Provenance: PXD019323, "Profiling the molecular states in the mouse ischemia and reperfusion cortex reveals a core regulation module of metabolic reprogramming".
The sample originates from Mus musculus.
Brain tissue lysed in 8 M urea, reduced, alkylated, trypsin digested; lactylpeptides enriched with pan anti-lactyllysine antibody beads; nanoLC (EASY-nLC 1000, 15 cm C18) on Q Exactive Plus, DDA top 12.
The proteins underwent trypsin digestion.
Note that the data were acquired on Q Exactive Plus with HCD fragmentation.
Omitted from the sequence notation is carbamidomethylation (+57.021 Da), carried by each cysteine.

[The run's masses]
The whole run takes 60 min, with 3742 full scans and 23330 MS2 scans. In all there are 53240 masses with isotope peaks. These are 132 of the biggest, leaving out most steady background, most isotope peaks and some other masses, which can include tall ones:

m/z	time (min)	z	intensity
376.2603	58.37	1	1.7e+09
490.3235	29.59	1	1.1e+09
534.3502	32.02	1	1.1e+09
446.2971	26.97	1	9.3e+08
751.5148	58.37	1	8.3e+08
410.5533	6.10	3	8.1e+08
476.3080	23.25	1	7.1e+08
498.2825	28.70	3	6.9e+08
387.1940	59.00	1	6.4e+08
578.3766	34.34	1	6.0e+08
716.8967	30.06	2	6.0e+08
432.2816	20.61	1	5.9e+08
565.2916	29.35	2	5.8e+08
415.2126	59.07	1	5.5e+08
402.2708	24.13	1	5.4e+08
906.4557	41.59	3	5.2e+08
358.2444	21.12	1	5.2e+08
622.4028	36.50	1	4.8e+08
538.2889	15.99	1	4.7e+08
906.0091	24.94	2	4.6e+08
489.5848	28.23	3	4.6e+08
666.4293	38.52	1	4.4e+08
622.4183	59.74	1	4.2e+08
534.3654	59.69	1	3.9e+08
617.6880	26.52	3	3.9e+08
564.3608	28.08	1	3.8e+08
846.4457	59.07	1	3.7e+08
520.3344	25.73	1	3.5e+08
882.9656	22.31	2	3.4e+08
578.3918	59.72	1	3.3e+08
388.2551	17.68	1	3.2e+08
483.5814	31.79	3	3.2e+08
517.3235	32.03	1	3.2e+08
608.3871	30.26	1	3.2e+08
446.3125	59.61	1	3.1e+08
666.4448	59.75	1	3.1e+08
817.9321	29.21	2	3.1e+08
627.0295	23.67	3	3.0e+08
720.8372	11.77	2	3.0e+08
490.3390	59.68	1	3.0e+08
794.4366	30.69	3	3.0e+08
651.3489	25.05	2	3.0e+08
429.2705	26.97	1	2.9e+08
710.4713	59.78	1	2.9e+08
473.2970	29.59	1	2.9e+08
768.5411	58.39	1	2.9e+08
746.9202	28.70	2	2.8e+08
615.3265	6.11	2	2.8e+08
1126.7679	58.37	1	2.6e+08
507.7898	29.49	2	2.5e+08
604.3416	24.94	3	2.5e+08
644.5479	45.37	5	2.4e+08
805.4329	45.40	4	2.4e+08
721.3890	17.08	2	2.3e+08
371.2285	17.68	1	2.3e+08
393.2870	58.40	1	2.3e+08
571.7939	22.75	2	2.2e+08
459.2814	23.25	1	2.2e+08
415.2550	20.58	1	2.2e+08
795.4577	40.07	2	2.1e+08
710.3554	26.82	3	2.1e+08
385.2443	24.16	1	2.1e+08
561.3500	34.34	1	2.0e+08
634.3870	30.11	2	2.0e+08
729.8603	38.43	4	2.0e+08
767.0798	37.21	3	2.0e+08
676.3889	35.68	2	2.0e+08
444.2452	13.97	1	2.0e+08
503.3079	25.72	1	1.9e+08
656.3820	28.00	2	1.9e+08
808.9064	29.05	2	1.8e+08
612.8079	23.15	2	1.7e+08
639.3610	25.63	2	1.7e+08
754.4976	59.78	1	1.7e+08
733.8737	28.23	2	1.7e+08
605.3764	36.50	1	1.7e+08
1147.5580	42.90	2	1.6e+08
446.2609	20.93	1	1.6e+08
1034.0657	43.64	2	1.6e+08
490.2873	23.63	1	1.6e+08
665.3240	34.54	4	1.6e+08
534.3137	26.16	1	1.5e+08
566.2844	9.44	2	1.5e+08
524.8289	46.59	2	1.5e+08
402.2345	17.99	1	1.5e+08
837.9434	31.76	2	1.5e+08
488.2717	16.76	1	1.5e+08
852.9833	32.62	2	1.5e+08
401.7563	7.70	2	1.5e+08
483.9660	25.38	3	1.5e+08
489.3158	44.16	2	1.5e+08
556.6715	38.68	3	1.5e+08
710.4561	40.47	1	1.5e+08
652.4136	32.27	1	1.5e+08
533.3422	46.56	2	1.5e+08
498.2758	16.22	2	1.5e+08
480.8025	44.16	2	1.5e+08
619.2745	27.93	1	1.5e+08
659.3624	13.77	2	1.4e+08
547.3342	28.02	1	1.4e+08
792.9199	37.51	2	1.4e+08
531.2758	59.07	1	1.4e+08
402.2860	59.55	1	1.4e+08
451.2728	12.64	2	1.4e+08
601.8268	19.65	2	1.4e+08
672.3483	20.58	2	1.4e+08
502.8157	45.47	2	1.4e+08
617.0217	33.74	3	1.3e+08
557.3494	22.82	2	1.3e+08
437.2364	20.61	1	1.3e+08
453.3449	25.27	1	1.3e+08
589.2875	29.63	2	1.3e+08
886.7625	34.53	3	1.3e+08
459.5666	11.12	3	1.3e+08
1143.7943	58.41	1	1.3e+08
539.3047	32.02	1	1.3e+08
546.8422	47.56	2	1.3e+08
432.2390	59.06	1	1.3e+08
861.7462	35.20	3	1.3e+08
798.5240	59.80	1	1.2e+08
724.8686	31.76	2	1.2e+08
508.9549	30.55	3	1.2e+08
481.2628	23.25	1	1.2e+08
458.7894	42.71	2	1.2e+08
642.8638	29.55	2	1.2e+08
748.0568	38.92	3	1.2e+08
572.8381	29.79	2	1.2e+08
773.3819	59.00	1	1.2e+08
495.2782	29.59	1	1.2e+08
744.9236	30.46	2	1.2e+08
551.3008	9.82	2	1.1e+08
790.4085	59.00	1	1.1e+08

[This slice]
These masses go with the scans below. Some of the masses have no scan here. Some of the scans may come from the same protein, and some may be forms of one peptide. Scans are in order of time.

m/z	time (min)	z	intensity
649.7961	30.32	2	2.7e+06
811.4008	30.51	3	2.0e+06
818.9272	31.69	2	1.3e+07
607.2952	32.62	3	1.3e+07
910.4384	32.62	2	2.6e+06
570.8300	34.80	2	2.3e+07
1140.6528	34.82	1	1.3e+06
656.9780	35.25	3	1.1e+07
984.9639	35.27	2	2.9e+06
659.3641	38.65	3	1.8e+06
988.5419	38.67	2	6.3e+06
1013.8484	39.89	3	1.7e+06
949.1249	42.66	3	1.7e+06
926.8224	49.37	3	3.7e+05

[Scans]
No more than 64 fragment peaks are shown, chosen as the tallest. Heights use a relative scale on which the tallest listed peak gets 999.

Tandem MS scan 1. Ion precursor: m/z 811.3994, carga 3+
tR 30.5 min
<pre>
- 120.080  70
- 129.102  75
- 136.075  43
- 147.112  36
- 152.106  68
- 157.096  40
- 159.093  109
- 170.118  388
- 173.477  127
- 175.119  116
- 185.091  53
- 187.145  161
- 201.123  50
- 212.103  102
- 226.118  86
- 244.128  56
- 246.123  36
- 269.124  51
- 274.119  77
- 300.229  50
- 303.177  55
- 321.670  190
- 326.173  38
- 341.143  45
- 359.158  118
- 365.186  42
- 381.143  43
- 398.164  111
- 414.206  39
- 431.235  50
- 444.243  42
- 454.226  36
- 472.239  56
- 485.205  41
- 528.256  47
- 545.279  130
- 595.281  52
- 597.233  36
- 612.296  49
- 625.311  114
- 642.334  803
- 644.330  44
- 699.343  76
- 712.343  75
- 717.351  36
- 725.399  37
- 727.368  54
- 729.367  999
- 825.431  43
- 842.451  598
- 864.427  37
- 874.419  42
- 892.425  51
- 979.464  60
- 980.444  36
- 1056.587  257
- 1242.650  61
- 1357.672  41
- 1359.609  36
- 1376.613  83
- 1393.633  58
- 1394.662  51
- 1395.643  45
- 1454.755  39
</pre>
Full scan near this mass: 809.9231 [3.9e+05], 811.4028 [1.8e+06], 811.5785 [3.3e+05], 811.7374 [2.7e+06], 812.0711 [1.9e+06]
Candidates, best first:
1. DKDISWFSPNGEK(hib)LSPNQQR: 90%
From: Neural cell adhesion molecule 1 (Ncam1, P13595)
Peak annotations:
<pre>
- 120.080  70 "immonium F"
- 129.102  75 "none"
- 136.075  43 "none"
- 147.112  36 "none"
- 152.106  68 "none"
- 157.096  40 "internal SP-CO"
- 159.093  109 "immonium W"
- 170.118  388 "none"
- 173.477  127 "none"
- 175.119  116 "y1+"
- 185.091  53 "internal SP"
- 187.145  161 "none"
- 201.123  50 "internal IS"
- 212.103  102 "internal PN"
- 226.118  86 "b2-H2O+"
- 244.128  56 "b2+"
- 246.123  36 "internal SW-CO"
- 269.124  51 "internal PNG"
- 274.119  77 "internal SW"
- 300.229  50 "none"
- 303.177  55 "y2+"
- 321.670  190 "y5++"
- 326.173  38 "none"
- 341.143  45 "b3-H2O+"
- 359.158  118 "b3+"
- 365.186  42 "y6++"
- 381.143  43 "none"
- 398.164  111 "none"
- 414.206  39 "y3-NH3+"
- 431.235  50 "y3+"
- 444.243  42 "a4+"
- 454.226  36 "b4-H2O+"
- 472.239  56 "b4+"
- 485.205  41 "none"
- 528.256  47 "y4-NH3+"
- 545.279  130 "y4+"
- 595.281  52 "none"
- 597.233  36 "none"
- 612.296  49 "internal PNGEK(hib)"
- 625.311  114 "y5-NH3+"
- 642.334  803 "y5+"
- 644.330  44 "none"
- 699.343  76 "none"
- 712.343  75 "y6-NH3+"
- 717.351  36 "none"
- 725.399  37 "none"
- 727.368  54 "y12++"
- 729.367  999 "y6+"
- 825.431  43 "y7-NH3+"
- 842.451  598 "y7+"
- 864.427  37 "a7+"
- 874.419  42 "b7-H2O+"
- 892.425  51 "b7+"
- 979.464  60 "b8+"
- 980.444  36 "none"
- 1056.587  257 "y8+"
- 1242.650  61 "y10+"
- 1357.672  41 "none"
- 1359.609  36 "b12-NH3+"
- 1376.613  83 "b12+"
- 1393.633  58 "none"
- 1394.662  51 "none"
- 1395.643  45 "none"
- 1454.755  39 "none"
</pre>

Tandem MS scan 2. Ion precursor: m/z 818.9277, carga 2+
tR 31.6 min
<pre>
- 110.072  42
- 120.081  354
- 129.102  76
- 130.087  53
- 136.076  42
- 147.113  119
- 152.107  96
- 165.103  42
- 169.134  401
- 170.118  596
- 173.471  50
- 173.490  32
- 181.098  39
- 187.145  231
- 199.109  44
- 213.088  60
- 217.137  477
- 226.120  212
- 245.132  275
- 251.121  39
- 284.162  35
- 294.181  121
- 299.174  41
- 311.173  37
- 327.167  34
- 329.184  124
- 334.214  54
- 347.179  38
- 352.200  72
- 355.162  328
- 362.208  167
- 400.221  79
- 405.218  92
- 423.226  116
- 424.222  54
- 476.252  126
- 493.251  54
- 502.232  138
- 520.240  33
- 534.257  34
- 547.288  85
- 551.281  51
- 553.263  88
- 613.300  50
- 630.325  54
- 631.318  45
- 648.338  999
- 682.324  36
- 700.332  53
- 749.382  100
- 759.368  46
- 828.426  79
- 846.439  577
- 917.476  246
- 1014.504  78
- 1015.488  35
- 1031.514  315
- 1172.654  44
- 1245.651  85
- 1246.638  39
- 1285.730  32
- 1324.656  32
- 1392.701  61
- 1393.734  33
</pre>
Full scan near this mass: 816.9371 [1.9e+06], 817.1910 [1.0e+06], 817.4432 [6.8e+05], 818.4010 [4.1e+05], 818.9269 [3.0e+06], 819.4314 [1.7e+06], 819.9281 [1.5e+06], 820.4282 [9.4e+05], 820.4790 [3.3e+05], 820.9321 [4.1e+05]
Candidates, best first:
1. LMFK(hib)NAPTPQEFK: 90%
From: Neural cell adhesion molecule 1 (Ncam1, P13595)
Peak annotations:
<pre>
- 110.072  42 "none"
- 120.081  354 "immonium F"
- 129.102  76 "y1-H2O+"
- 130.087  53 "y1-NH3+"
- 136.076  42 "none"
- 147.113  119 "y1+"
- 152.107  96 "none"
- 165.103  42 "none"
- 169.134  401 "none"
- 170.118  596 "none"
- 173.471  50 "none"
- 173.490  32 "none"
- 181.098  39 "internal PT-H2O"
- 187.145  231 "none"
- 199.109  44 "internal PT"
- 213.088  60 "none"
- 217.137  477 "a2+"
- 226.120  212 "internal PQ"
- 245.132  275 "b2+"
- 251.121  39 "none"
- 284.162  35 "none"
- 294.181  121 "y2+"
- 299.174  41 "none"
- 311.173  37 "none"
- 327.167  34 "internal TPQ"
- 329.184  124 "internal K(hib)N"
- 334.214  54 "internal FK(hib)-CO"
- 347.179  38 "none"
- 352.200  72 "none"
- 355.162  328 "internal PQE"
- 362.208  167 "internal FK(hib)"
- 400.221  79 "internal K(hib)NA"
- 405.218  92 "y3-H2O+"
- 423.226  116 "y3+"
- 424.222  54 "internal PTPQ"
- 476.252  126 "internal FK(hib)N"
- 493.251  54 "internal MFK(hib)"
- 502.232  138 "internal PQEF"
- 520.240  33 "none"
- 534.257  34 "y4-NH3+"
- 547.288  85 "internal FK(hib)NA"
- 551.281  51 "y4+"
- 553.263  88 "internal PTPQE"
- 613.300  50 "none"
- 630.325  54 "y5-H2O+"
- 631.318  45 "y5-NH3+"
- 648.338  999 "y5+"
- 682.324  36 "none"
- 700.332  53 "internal PTPQEF"
- 749.382  100 "y6+"
- 759.368  46 "none"
- 828.426  79 "y7-H2O+"
- 846.439  577 "y7+"
- 917.476  246 "y8+"
- 1014.504  78 "y9-NH3+"
- 1015.488  35 "none"
- 1031.514  315 "y9+"
- 1172.654  44 "none"
- 1245.651  85 "y10+"
- 1246.638  39 "none"
- 1285.730  32 "none"
- 1324.656  32 "none"
- 1392.701  61 "y11+"
- 1393.734  33 "none"
</pre>

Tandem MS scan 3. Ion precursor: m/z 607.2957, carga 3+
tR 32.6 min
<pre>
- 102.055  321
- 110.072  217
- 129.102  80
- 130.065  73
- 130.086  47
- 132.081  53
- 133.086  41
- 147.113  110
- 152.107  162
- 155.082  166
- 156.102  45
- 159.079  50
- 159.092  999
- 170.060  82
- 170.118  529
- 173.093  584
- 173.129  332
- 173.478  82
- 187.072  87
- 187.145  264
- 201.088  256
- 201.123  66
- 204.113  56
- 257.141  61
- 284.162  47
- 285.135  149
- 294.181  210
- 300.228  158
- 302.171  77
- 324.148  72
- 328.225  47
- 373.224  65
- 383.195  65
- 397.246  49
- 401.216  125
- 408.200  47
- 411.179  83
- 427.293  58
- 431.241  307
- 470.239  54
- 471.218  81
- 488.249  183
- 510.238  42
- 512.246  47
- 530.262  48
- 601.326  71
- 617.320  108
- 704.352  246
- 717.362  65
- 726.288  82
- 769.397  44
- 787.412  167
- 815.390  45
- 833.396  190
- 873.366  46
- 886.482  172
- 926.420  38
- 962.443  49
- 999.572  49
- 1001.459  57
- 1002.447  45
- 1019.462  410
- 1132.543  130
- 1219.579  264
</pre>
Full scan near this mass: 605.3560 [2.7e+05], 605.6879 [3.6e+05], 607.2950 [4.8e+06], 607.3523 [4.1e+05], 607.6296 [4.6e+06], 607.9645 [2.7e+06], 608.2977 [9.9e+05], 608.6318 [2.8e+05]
Candidates, best first:
1. AEWK(hib)SLGEESWHFK: 90%
From: Neural cell adhesion molecule 1 (Ncam1, P13595)
Peak annotations:
<pre>
- 102.055  321 "immonium E"
- 110.072  217 "immonium H"
- 129.102  80 "y1-H2O+"
- 130.065  73 "none"
- 130.086  47 "y1-NH3+"
- 132.081  53 "none"
- 133.086  41 "none"
- 147.113  110 "y1+"
- 152.107  162 "none"
- 155.082  166 "none"
- 156.102  45 "none"
- 159.079  50 "internal GE-CO"
- 159.092  999 "immonium W"
- 170.060  82 "none"
- 170.118  529 "none"
- 173.093  584 "a2+"
- 173.129  332 "internal SL-CO"
- 173.478  82 "none"
- 187.072  87 "internal GE"
- 187.145  264 "none"
- 201.088  256 "b2+"
- 201.123  66 "internal SL"
- 204.113  56 "none"
- 257.141  61 "internal HF-CO"
- 284.162  47 "internal K(hib)S-H2O"
- 285.135  149 "internal HF"
- 294.181  210 "y2+"
- 300.228  158 "none"
- 302.171  77 "internal K(hib)S"
- 324.148  72 "internal WH"
- 328.225  47 "none"
- 373.224  65 "none"
- 383.195  65 "none"
- 397.246  49 "none"
- 401.216  125 "b6++"
- 408.200  47 "y6-H2O++"
- 411.179  83 "internal SWH"
- 427.293  58 "none"
- 431.241  307 "y3+"
- 470.239  54 "internal WK(hib)S-H2O"
- 471.218  81 "internal WHF"
- 488.249  183 "internal WK(hib)S"
- 510.238  42 "y8++"
- 512.246  47 "none"
- 530.262  48 "internal EWK(hib)"
- 601.326  71 "none"
- 617.320  108 "y4+"
- 704.352  246 "y5+"
- 717.362  65 "y11++"
- 726.288  82 "none"
- 769.397  44 "none"
- 787.412  167 "none"
- 815.390  45 "y6-H2O+"
- 833.396  190 "y6+"
- 873.366  46 "none"
- 886.482  172 "none"
- 926.420  38 "none"
- 962.443  49 "y7+"
- 999.572  49 "none"
- 1001.459  57 "y8-H2O+"
- 1002.447  45 "y8-NH3+"
- 1019.462  410 "y8+"
- 1132.543  130 "y9+"
- 1219.579  264 "y10+"
</pre>

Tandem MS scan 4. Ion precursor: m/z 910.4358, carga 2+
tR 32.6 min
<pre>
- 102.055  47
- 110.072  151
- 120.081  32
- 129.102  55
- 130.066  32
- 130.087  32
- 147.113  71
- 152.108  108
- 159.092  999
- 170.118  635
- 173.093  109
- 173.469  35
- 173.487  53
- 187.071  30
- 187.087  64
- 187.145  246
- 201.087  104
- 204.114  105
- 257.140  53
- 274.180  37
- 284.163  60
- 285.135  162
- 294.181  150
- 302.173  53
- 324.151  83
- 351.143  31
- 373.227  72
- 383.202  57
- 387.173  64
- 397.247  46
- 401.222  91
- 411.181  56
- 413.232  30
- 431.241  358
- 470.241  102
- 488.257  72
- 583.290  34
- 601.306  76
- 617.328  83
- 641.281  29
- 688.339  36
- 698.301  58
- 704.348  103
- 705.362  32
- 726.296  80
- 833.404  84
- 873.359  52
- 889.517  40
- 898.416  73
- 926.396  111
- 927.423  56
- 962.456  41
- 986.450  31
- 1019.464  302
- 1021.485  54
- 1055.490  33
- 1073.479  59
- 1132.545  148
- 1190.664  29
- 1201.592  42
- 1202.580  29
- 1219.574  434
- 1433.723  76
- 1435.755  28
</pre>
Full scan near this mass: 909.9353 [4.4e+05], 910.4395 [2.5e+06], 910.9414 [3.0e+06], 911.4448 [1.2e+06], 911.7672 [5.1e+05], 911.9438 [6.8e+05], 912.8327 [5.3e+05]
The same neutral mass as scan 3, in a different charge state and at about the same time. The peaks in common include scan 3's y2+, y3+, y4+, y5+, y6+, y8+, y9+ and y10+.
Candidates, best first:
1. AEWK(hib)SLGEESWHFK: 90%
From: Neural cell adhesion molecule 1 (Ncam1, P13595)
Peak annotations:
<pre>
- 102.055  47 "immonium E"
- 110.072  151 "immonium H"
- 120.081  32 "immonium F"
- 129.102  55 "y1-H2O+"
- 130.066  32 "none"
- 130.087  32 "y1-NH3+"
- 147.113  71 "y1+"
- 152.108  108 "none"
- 159.092  999 "immonium W"
- 170.118  635 "none"
- 173.093  109 "a2+"
- 173.469  35 "none"
- 173.487  53 "none"
- 187.071  30 "internal GE"
- 187.087  64 "none"
- 187.145  246 "none"
- 201.087  104 "b2+"
- 204.114  105 "none"
- 257.140  53 "internal HF-CO"
- 274.180  37 "internal K(hib)S-CO"
- 284.163  60 "internal K(hib)S-H2O"
- 285.135  162 "internal HF"
- 294.181  150 "y2+"
- 302.173  53 "internal K(hib)S"
- 324.151  83 "none"
- 351.143  31 "none"
- 373.227  72 "internal WK(hib)-CO"
- 383.202  57 "none"
- 387.173  64 "b3+"
- 397.247  46 "none"
- 401.222  91 "internal WK(hib)"
- 411.181  56 "internal SWH"
- 413.232  30 "y3-H2O+"
- 431.241  358 "y3+"
- 470.241  102 "none"
- 488.257  72 "none"
- 583.290  34 "b4-H2O+"
- 601.306  76 "b4+"
- 617.328  83 "y4+"
- 641.281  29 "none"
- 688.339  36 "b5+"
- 698.301  58 "none"
- 704.348  103 "y5+"
- 705.362  32 "none"
- 726.296  80 "none"
- 833.404  84 "y6+"
- 873.359  52 "none"
- 889.517  40 "none"
- 898.416  73 "none"
- 926.396  111 "none"
- 927.423  56 "none"
- 962.456  41 "none"
- 986.450  31 "none"
- 1019.464  302 "y8+"
- 1021.485  54 "none"
- 1055.490  33 "none"
- 1073.479  59 "none"
- 1132.545  148 "y9+"
- 1190.664  29 "none"
- 1201.592  42 "none"
- 1202.580  29 "none"
- 1219.574  434 "y10+"
- 1433.723  76 "y11+"
- 1435.755  28 "none"
</pre>

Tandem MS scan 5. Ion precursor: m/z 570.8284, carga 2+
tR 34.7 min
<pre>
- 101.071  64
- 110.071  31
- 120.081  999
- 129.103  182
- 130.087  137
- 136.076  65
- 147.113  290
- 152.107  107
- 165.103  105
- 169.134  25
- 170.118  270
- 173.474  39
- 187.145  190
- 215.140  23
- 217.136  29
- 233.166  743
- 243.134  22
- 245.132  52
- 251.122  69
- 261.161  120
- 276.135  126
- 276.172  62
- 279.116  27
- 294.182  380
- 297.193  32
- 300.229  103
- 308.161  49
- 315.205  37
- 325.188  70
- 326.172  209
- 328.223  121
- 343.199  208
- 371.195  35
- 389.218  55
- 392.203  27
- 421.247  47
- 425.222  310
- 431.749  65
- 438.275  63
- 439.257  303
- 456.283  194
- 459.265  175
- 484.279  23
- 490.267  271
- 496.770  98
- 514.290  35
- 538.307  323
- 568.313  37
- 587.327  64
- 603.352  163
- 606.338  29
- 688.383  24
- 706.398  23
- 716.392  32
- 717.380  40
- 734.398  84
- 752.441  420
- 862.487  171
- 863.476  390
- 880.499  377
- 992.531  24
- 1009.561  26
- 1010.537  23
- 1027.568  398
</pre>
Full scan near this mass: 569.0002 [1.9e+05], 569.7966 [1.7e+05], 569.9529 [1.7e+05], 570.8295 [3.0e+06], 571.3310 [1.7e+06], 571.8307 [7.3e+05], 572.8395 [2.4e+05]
Candidates, best first:
1. IFQK(hib)LMFK: 90%
From: Neural cell adhesion molecule 1 (Ncam1, P13595)
Peak annotations:
<pre>
- 101.071  64 "immonium Q"
- 110.071  31 "none"
- 120.081  999 "immonium F"
- 129.103  182 "y1-H2O+"
- 130.087  137 "y1-NH3+"
- 136.076  65 "none"
- 147.113  290 "y1+"
- 152.107  107 "none"
- 165.103  105 "none"
- 169.134  25 "none"
- 170.118  270 "none"
- 173.474  39 "none"
- 187.145  190 "none"
- 215.140  23 "none"
- 217.136  29 "internal LM-CO"
- 233.166  743 "a2+"
- 243.134  22 "none"
- 245.132  52 "internal LM"
- 251.122  69 "internal MF-CO"
- 261.161  120 "b2+"
- 276.135  126 "internal FQ"
- 276.172  62 "y2-H2O+"
- 279.116  27 "internal MF"
- 294.182  380 "y2+"
- 297.193  32 "none"
- 300.229  103 "internal K(hib)L-CO"
- 308.161  49 "none"
- 315.205  37 "internal QK(hib)-CO"
- 325.188  70 "none"
- 326.172  209 "none"
- 328.223  121 "internal K(hib)L"
- 343.199  208 "internal QK(hib)"
- 371.195  35 "none"
- 389.218  55 "b3+"
- 392.203  27 "internal LMF"
- 421.247  47 "none"
- 425.222  310 "y3+"
- 431.749  65 "none"
- 438.275  63 "none"
- 439.257  303 "none"
- 456.283  194 "internal QK(hib)L"
- 459.265  175 "internal K(hib)LM"
- 484.279  23 "none"
- 490.267  271 "internal FQK(hib)"
- 496.770  98 "none"
- 514.290  35 "y7++"
- 538.307  323 "y4+"
- 568.313  37 "none"
- 587.327  64 "internal QK(hib)LM"
- 603.352  163 "b4+"
- 606.338  29 "internal K(hib)LMF"
- 688.383  24 "none"
- 706.398  23 "none"
- 716.392  32 "none"
- 717.380  40 "none"
- 734.398  84 "none"
- 752.441  420 "y5+"
- 862.487  171 "none"
- 863.476  390 "y6-NH3+"
- 880.499  377 "y6+"
- 992.531  24 "none"
- 1009.561  26 "none"
- 1010.537  23 "y7-NH3+"
- 1027.568  398 "y7+"
</pre>

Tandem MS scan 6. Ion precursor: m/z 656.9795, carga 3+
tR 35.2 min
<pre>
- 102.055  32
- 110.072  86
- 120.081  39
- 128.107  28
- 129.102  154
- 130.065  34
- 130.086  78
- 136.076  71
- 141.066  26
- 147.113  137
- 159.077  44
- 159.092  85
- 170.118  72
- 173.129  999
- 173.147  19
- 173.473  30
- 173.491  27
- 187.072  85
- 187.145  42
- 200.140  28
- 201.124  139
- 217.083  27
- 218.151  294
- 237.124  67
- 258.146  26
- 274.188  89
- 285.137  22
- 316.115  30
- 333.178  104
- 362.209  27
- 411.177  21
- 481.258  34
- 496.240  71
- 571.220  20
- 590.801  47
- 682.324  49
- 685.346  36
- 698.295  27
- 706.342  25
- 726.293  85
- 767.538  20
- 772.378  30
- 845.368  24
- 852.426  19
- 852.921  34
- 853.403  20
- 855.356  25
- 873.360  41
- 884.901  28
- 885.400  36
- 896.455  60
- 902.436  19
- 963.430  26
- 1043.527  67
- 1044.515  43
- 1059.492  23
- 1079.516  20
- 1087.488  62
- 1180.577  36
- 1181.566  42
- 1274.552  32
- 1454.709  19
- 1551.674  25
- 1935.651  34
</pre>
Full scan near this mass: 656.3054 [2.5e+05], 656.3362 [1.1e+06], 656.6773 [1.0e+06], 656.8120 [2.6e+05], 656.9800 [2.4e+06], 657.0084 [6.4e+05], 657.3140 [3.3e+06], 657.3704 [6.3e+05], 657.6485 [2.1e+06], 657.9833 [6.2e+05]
Candidates, best first:
1. SLGEESWHFK(hib)WYDAK: 90%
From: Neural cell adhesion molecule 1 (Ncam1, P13595)
Peak annotations:
<pre>
- 102.055  32 "immonium E"
- 110.072  86 "immonium H"
- 120.081  39 "immonium F"
- 128.107  28 "none"
- 129.102  154 "y1-H2O+"
- 130.065  34 "none"
- 130.086  78 "y1-NH3+"
- 136.076  71 "immonium Y"
- 141.066  26 "none"
- 147.113  137 "y1+"
- 159.077  44 "internal GE-CO"
- 159.092  85 "immonium W"
- 170.118  72 "none"
- 173.129  999 "a2+"
- 173.147  19 "none"
- 173.473  30 "none"
- 173.491  27 "none"
- 187.072  85 "internal GE"
- 187.145  42 "none"
- 200.140  28 "y2-H2O+"
- 201.124  139 "b2+"
- 217.083  27 "internal ES"
- 218.151  294 "y2+"
- 237.124  67 "none"
- 258.146  26 "b3+"
- 274.188  89 "none"
- 285.137  22 "internal HF"
- 316.115  30 "internal GEE"
- 333.178  104 "y3+"
- 362.209  27 "internal FK(hib)"
- 411.177  21 "internal SWH"
- 481.258  34 "none"
- 496.240  71 "y4+"
- 571.220  20 "none"
- 590.801  47 "y8++"
- 682.324  49 "y5+"
- 685.346  36 "internal WHFK(hib)"
- 698.295  27 "none"
- 706.342  25 "none"
- 726.293  85 "none"
- 767.538  20 "none"
- 772.378  30 "none"
- 845.368  24 "none"
- 852.426  19 "none"
- 852.921  34 "none"
- 853.403  20 "none"
- 855.356  25 "none"
- 873.360  41 "none"
- 884.901  28 "y13++"
- 885.400  36 "y13++ M+1"
- 896.455  60 "y6+"
- 902.436  19 "none"
- 963.430  26 "none"
- 1043.527  67 "y7+"
- 1044.515  43 "none"
- 1059.492  23 "none"
- 1079.516  20 "none"
- 1087.488  62 "none"
- 1180.577  36 "y8+"
- 1181.566  42 "none"
- 1274.552  32 "none"
- 1454.709  19 "none"
- 1551.674  25 "none"
- 1935.651  34 "none"
</pre>

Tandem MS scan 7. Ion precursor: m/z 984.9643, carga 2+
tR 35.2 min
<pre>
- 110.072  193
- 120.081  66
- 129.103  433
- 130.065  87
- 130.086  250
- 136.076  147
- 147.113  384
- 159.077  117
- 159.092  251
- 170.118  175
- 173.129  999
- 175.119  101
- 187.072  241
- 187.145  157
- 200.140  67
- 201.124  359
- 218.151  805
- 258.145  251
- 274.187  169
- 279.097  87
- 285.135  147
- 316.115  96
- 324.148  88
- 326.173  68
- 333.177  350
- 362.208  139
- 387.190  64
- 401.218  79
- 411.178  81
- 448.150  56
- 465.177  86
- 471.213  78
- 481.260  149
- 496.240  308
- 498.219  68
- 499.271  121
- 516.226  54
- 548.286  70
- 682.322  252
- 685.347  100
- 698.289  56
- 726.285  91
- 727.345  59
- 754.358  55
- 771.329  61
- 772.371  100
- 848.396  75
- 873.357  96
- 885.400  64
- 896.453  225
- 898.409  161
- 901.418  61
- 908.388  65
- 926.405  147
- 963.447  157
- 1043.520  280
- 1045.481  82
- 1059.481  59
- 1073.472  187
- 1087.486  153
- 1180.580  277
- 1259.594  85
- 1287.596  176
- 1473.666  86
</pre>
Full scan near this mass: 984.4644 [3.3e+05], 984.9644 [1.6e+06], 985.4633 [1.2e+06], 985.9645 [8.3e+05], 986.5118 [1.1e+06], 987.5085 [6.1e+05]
Same neutral mass as scan 6, in a different charge state and at about the same time. Shared peaks include scan 6's y1+, y2+, y3+, y4+, y5+, y6+, y7+ and y8+.
Candidates, best first:
1. SLGEESWHFK(hib)WYDAK: 90%
From: Neural cell adhesion molecule 1 (Ncam1, P13595)
Peak annotations:
<pre>
- 110.072  193 "immonium H"
- 120.081  66 "immonium F"
- 129.103  433 "y1-H2O+"
- 130.065  87 "none"
- 130.086  250 "y1-NH3+"
- 136.076  147 "immonium Y"
- 147.113  384 "y1+"
- 159.077  117 "internal GE-CO"
- 159.092  251 "immonium W"
- 170.118  175 "none"
- 173.129  999 "a2+"
- 175.119  101 "none"
- 187.072  241 "internal GE"
- 187.145  157 "none"
- 200.140  67 "y2-H2O+"
- 201.124  359 "b2+"
- 218.151  805 "y2+"
- 258.145  251 "b3+"
- 274.187  169 "none"
- 279.097  87 "internal YD"
- 285.135  147 "internal HF"
- 316.115  96 "internal GEE"
- 324.148  88 "internal WH"
- 326.173  68 "none"
- 333.177  350 "y3+"
- 362.208  139 "internal FK(hib)"
- 387.190  64 "b4+"
- 401.218  79 "internal K(hib)W"
- 411.178  81 "internal SWH"
- 448.150  56 "none"
- 465.177  86 "internal WYD"
- 471.213  78 "internal WHF"
- 481.260  149 "none"
- 496.240  308 "y4+"
- 498.219  68 "b5-H2O+"
- 499.271  121 "none"
- 516.226  54 "b5+"
- 548.286  70 "internal FK(hib)W"
- 682.322  252 "y5+"
- 685.347  100 "internal WHFK(hib)"
- 698.289  56 "none"
- 726.285  91 "none"
- 727.345  59 "y10++"
- 754.358  55 "none"
- 771.329  61 "b7-H2O+"
- 772.371  100 "none"
- 848.396  75 "none"
- 873.357  96 "none"
- 885.400  64 "none"
- 896.453  225 "y6+"
- 898.409  161 "a8+"
- 901.418  61 "none"
- 908.388  65 "b8-H2O+"
- 926.405  147 "b8+"
- 963.447  157 "none"
- 1043.520  280 "y7+"
- 1045.481  82 "a9+"
- 1059.481  59 "none"
- 1073.472  187 "b9+"
- 1087.486  153 "none"
- 1180.580  277 "y8+"
- 1259.594  85 "none"
- 1287.596  176 "b10+"
- 1473.666  86 "b11+"
</pre>

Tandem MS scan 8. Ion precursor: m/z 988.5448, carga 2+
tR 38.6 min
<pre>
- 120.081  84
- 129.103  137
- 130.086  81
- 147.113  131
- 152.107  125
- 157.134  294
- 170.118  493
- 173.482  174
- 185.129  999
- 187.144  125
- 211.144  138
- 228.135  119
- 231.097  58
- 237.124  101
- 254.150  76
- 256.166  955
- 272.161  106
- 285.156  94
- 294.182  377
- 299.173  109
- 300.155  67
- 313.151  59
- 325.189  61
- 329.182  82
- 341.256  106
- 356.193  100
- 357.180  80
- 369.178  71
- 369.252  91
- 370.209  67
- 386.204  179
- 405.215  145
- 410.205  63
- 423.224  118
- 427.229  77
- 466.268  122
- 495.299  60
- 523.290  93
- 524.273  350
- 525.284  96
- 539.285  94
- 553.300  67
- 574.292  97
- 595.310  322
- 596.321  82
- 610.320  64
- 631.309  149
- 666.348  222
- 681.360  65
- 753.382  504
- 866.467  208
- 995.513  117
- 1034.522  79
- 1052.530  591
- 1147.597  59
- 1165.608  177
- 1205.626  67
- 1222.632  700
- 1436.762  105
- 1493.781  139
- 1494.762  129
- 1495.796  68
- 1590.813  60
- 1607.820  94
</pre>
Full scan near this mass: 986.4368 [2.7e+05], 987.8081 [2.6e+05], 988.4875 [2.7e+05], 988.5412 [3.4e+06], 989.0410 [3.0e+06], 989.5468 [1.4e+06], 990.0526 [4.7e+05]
Candidates, best first:
1. LAALNGK(hib)GLGEISAATEFK: 90%
From: Neural cell adhesion molecule 1 (Ncam1, P13595)
Peak annotations:
<pre>
- 120.081  84 "immonium F"
- 129.103  137 "y1-H2O+"
- 130.086  81 "y1-NH3+"
- 147.113  131 "y1+"
- 152.107  125 "none"
- 157.134  294 "a2+"
- 170.118  493 "none"
- 173.482  174 "none"
- 185.129  999 "b2+"
- 187.144  125 "none"
- 211.144  138 "none"
- 228.135  119 "internal LN"
- 231.097  58 "internal TE"
- 237.124  101 "none"
- 254.150  76 "none"
- 256.166  955 "b3+"
- 272.161  106 "internal GK(hib)"
- 285.156  94 "internal LNG"
- 294.182  377 "y2+"
- 299.173  109 "internal ALN"
- 300.155  67 "internal LGE"
- 313.151  59 "none"
- 325.189  61 "none"
- 329.182  82 "internal GK(hib)G"
- 341.256  106 "a4+"
- 356.193  100 "internal ALNG"
- 357.180  80 "internal GLGE"
- 369.178  71 "none"
- 369.252  91 "b4+"
- 370.209  67 "internal AALN"
- 386.204  179 "internal NGK(hib)"
- 405.215  145 "y3-H2O+"
- 410.205  63 "none"
- 423.224  118 "y3+"
- 427.229  77 "none"
- 466.268  122 "b5-NH3+"
- 495.299  60 "none"
- 523.290  93 "b6-NH3+"
- 524.273  350 "y4+"
- 525.284  96 "none"
- 539.285  94 "none"
- 553.300  67 "none"
- 574.292  97 "none"
- 595.310  322 "y5+"
- 596.321  82 "none"
- 610.320  64 "none"
- 631.309  149 "none"
- 666.348  222 "y6+"
- 681.360  65 "none"
- 753.382  504 "y7+"
- 866.467  208 "y8+"
- 995.513  117 "y9+"
- 1034.522  79 "y10-H2O+"
- 1052.530  591 "y10+"
- 1147.597  59 "y11-H2O+"
- 1165.608  177 "y11+"
- 1205.626  67 "none"
- 1222.632  700 "y12+"
- 1436.762  105 "y13+"
- 1493.781  139 "y14+"
- 1494.762  129 "none"
- 1495.796  68 "none"
- 1590.813  60 "y15-NH3+"
- 1607.820  94 "y15+"
</pre>

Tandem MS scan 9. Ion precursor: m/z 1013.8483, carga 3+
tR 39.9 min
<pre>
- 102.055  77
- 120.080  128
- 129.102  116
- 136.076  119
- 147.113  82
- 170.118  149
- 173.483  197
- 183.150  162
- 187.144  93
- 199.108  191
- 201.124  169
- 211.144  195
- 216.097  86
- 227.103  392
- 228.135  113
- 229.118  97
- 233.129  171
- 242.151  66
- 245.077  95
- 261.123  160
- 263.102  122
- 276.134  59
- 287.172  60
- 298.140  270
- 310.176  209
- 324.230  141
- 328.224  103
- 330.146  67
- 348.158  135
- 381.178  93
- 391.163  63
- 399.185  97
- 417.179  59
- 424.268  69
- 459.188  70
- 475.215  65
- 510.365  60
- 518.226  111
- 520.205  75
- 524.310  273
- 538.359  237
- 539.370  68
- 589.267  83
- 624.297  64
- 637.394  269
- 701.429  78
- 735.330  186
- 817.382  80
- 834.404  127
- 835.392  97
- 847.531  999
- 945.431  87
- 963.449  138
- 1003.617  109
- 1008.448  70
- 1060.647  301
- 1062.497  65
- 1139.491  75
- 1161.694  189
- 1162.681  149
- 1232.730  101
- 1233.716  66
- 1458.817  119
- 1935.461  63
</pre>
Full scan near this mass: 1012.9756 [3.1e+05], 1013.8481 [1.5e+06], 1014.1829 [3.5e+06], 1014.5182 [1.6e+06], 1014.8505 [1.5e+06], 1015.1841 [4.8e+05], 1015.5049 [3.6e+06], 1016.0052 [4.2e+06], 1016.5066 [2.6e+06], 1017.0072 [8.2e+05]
Candidates, best first:
1. VEPYSSTAQVQFDEPEATGGVPILK(hib)YK: 90%
From: Neural cell adhesion molecule 1 (Ncam1, P13595)
Peak annotations:
<pre>
- 102.055  77 "immonium E"
- 120.080  128 "immonium F"
- 129.102  116 "y1-H2O+"
- 136.076  119 "immonium Y"
- 147.113  82 "y1+"
- 170.118  149 "none"
- 173.483  197 "none"
- 183.150  162 "internal PI-CO"
- 187.144  93 "none"
- 199.108  191 "internal EP-CO"
- 201.124  169 "a2+"
- 211.144  195 "internal PI"
- 216.097  86 "internal TGG"
- 227.103  392 "internal EP"
- 228.135  113 "internal QV"
- 229.118  97 "b2+"
- 233.129  171 "internal PY-CO"
- 242.151  66 "none"
- 245.077  95 "internal DE"
- 261.123  160 "internal PY"
- 263.102  122 "internal FD"
- 276.134  59 "internal QF"
- 287.172  60 "none"
- 298.140  270 "internal PEA"
- 310.176  209 "y2+"
- 324.230  141 "internal PIL"
- 328.224  103 "internal LK(hib)"
- 330.146  67 "internal PYS-H2O"
- 348.158  135 "internal PYS"
- 381.178  93 "none"
- 391.163  63 "internal QFD"
- 399.185  97 "internal PEAT"
- 417.179  59 "none"
- 424.268  69 "y6++"
- 459.188  70 "none"
- 475.215  65 "none"
- 510.365  60 "none"
- 518.226  111 "none"
- 520.205  75 "internal QFDE"
- 524.310  273 "y3+"
- 538.359  237 "internal PILK(hib)"
- 539.370  68 "none"
- 589.267  83 "none"
- 624.297  64 "none"
- 637.394  269 "y4+"
- 701.429  78 "internal PILK(hib)Y"
- 735.330  186 "none"
- 817.382  80 "b8-H2O+"
- 834.404  127 "none"
- 835.392  97 "b8+"
- 847.531  999 "y6+"
- 945.431  87 "b9-H2O+"
- 963.449  138 "b9+"
- 1003.617  109 "y8+"
- 1008.448  70 "none"
- 1060.647  301 "y9+"
- 1062.497  65 "b10+"
- 1139.491  75 "none"
- 1161.694  189 "y10+"
- 1162.681  149 "none"
- 1232.730  101 "y11+"
- 1233.716  66 "none"
- 1458.817  119 "y13+"
- 1935.461  63 "none"
</pre>

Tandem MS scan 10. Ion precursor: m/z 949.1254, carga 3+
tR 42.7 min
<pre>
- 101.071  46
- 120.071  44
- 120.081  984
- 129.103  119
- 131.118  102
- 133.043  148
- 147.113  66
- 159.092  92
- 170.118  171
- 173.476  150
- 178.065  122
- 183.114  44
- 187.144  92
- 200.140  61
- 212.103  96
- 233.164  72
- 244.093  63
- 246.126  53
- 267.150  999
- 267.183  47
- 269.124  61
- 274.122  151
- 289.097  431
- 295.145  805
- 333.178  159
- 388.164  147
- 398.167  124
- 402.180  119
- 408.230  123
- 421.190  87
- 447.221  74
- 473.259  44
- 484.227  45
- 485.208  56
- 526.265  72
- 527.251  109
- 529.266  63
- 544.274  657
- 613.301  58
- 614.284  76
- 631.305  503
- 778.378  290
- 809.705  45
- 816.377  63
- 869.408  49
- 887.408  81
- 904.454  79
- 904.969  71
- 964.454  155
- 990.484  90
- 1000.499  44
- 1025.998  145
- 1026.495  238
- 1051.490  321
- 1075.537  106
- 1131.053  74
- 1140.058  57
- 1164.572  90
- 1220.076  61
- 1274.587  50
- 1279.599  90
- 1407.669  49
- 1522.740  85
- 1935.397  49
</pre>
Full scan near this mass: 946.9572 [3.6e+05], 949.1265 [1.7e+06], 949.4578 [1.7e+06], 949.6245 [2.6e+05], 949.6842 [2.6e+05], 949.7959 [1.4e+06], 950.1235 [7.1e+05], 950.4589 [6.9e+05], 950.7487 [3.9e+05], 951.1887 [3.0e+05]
Candidates, best first:
1. FFLCQVAGDAK(hib)DKDISWFSPNGEK: 75%
2. FFLCQVAGDAKDK(hib)DISWFSPNGEK: 15%
The site of the modification is ambiguous.
From: Neural cell adhesion molecule 1 (Ncam1, P13595)
Peak annotations under the best match:
<pre>
- 101.071  46 "immonium Q"
- 120.071  44 "none"
- 120.081  984 "immonium F"
- 129.103  119 "y1-H2O+"
- 131.118  102 "none"
- 133.043  148 "immonium C(cam)"
- 147.113  66 "y1+"
- 159.092  92 "immonium W"
- 170.118  171 "none"
- 173.476  150 "none"
- 178.065  122 "none"
- 183.114  44 "none"
- 187.144  92 "none"
- 200.140  61 "none"
- 212.103  96 "internal PN"
- 233.164  72 "none"
- 244.093  63 "internal AGD"
- 246.126  53 "internal LC-CO"
- 267.150  999 "a2+"
- 267.183  47 "none"
- 269.124  61 "internal PNG"
- 274.122  151 "internal LC"
- 289.097  431 "internal CQ"
- 295.145  805 "b2+"
- 333.178  159 "y3+"
- 388.164  147 "internal CQV"
- 398.167  124 "internal PNGE"
- 402.180  119 "internal LCQ"
- 408.230  123 "b3+"
- 421.190  87 "internal FLC"
- 447.221  74 "y4+"
- 473.259  44 "none"
- 484.227  45 "none"
- 485.208  56 "none"
- 526.265  72 "y5-H2O+"
- 527.251  109 "y5-NH3+"
- 529.266  63 "none"
- 544.274  657 "y5+"
- 613.301  58 "y6-H2O+"
- 614.284  76 "y6-NH3+"
- 631.305  503 "y6+"
- 778.378  290 "y7+"
- 809.705  45 "none"
- 816.377  63 "none"
- 869.408  49 "none"
- 887.408  81 "none"
- 904.454  79 "y15++"
- 904.969  71 "none"
- 964.454  155 "y8+"
- 990.484  90 "y17++"
- 1000.499  44 "none"
- 1025.998  145 "y18++"
- 1026.495  238 "y18++ M+1"
- 1051.490  321 "y9+"
- 1075.537  106 "y19++"
- 1131.053  74 "y20-NH3++"
- 1140.058  57 "none"
- 1164.572  90 "y10+"
- 1220.076  61 "none"
- 1274.587  50 "none"
- 1279.599  90 "y11+"
- 1407.669  49 "none"
- 1522.740  85 "y13+"
- 1935.397  49 "none"
</pre>

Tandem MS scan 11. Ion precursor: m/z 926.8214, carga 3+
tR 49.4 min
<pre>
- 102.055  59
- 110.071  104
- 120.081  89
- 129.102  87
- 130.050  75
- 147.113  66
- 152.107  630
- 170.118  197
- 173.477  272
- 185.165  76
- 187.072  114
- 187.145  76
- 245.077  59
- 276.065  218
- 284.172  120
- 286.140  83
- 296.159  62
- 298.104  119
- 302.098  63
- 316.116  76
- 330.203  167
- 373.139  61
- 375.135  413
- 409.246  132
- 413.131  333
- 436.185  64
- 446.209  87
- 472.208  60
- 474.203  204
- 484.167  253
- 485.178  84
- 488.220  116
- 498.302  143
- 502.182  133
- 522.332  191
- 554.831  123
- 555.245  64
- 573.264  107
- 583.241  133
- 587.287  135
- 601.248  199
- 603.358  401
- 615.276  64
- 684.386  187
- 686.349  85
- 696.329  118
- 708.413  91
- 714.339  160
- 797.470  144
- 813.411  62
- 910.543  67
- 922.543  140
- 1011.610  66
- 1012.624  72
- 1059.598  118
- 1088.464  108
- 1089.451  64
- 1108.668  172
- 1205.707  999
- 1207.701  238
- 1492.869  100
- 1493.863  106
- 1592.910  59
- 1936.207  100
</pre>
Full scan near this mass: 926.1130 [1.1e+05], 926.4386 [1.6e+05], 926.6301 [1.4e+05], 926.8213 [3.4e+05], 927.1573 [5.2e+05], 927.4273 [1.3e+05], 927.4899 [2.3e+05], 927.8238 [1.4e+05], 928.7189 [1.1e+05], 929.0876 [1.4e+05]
Candidates, best first:
1. EGEDAVIVCDVVSSLPPTIIWK(hib)HK: 90%
From: Neural cell adhesion molecule 1 (Ncam1, P13595)
Peak annotations:
<pre>
- 102.055  59 "a1+"
- 110.071  104 "immonium H"
- 120.081  89 "none"
- 129.102  87 "y1-H2O+"
- 130.050  75 "none"
- 147.113  66 "y1+"
- 152.107  630 "none"
- 170.118  197 "none"
- 173.477  272 "none"
- 185.165  76 "none"
- 187.072  114 "b2+"
- 187.145  76 "none"
- 245.077  59 "internal ED"
- 276.065  218 "internal CD"
- 284.172  120 "y2+"
- 286.140  83 "internal DAV"
- 296.159  62 "none"
- 298.104  119 "b3-H2O+"
- 302.098  63 "internal GED"
- 316.116  76 "b3+"
- 330.203  167 "none"
- 373.139  61 "internal GEDA"
- 375.135  413 "internal VCD"
- 409.246  132 "internal LPPT"
- 413.131  333 "b4-H2O+"
- 436.185  64 "none"
- 446.209  87 "none"
- 472.208  60 "none"
- 474.203  204 "internal VCDV"
- 484.167  253 "b5-H2O+"
- 485.178  84 "none"
- 488.220  116 "internal IVCD"
- 498.302  143 "y3+"
- 502.182  133 "b5+"
- 522.332  191 "internal PPTII"
- 554.831  123 "y8++"
- 555.245  64 "none"
- 573.264  107 "none"
- 583.241  133 "b6-H2O+"
- 587.287  135 "none"
- 601.248  199 "b6+"
- 603.358  401 "y9++"
- 615.276  64 "none"
- 684.386  187 "y4+"
- 686.349  85 "none"
- 696.329  118 "b7-H2O+"
- 708.413  91 "internal PPTIIW"
- 714.339  160 "b7+"
- 797.470  144 "y5+"
- 813.411  62 "b8+"
- 910.543  67 "y6+"
- 922.543  140 "none"
- 1011.610  66 "y7+"
- 1012.624  72 "none"
- 1059.598  118 "none"
- 1088.464  108 "b10+"
- 1089.451  64 "none"
- 1108.668  172 "y8+"
- 1205.707  999 "y9+"
- 1207.701  238 "none"
- 1492.869  100 "y12+"
- 1493.863  106 "y12+ M+1"
- 1592.910  59 "none"
- 1936.207  100 "none"
</pre>

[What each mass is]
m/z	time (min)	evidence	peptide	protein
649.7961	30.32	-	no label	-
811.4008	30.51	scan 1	DKDISWFSPNGEK(hib)LSPNQQR	Ncam1
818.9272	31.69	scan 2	LMFK(hib)NAPTPQEFK	Ncam1
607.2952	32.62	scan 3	AEWK(hib)SLGEESWHFK	Ncam1
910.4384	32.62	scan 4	AEWK(hib)SLGEESWHFK	Ncam1
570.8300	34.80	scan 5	IFQK(hib)LMFK	Ncam1
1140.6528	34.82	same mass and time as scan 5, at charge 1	IFQK(hib)LMFK	Ncam1
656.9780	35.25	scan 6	SLGEESWHFK(hib)WYDAK	Ncam1
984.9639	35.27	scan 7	SLGEESWHFK(hib)WYDAK	Ncam1
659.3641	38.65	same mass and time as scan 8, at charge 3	LAALNGK(hib)GLGEISAATEFK	Ncam1
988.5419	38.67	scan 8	LAALNGK(hib)GLGEISAATEFK	Ncam1
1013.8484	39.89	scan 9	VEPYSSTAQVQFDEPEATGGVPILK(hib)YK	Ncam1
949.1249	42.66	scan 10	FFLCQVAGDAK(hib)DKDISWFSPNGEK (site uncertain)	Ncam1
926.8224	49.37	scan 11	EGEDAVIVCDVVSSLPPTIIWK(hib)HK	Ncam1

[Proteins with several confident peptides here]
- Scans 1, 2, 3, 4, 5, 6, 7, 8, 9, 10 and 11: 9 peptides of Neural cell adhesion molecule 1 (Ncam1, P13595). These scans cover residues 38-68, 114-154, 509-554 and 577-595 of its 1115 residues.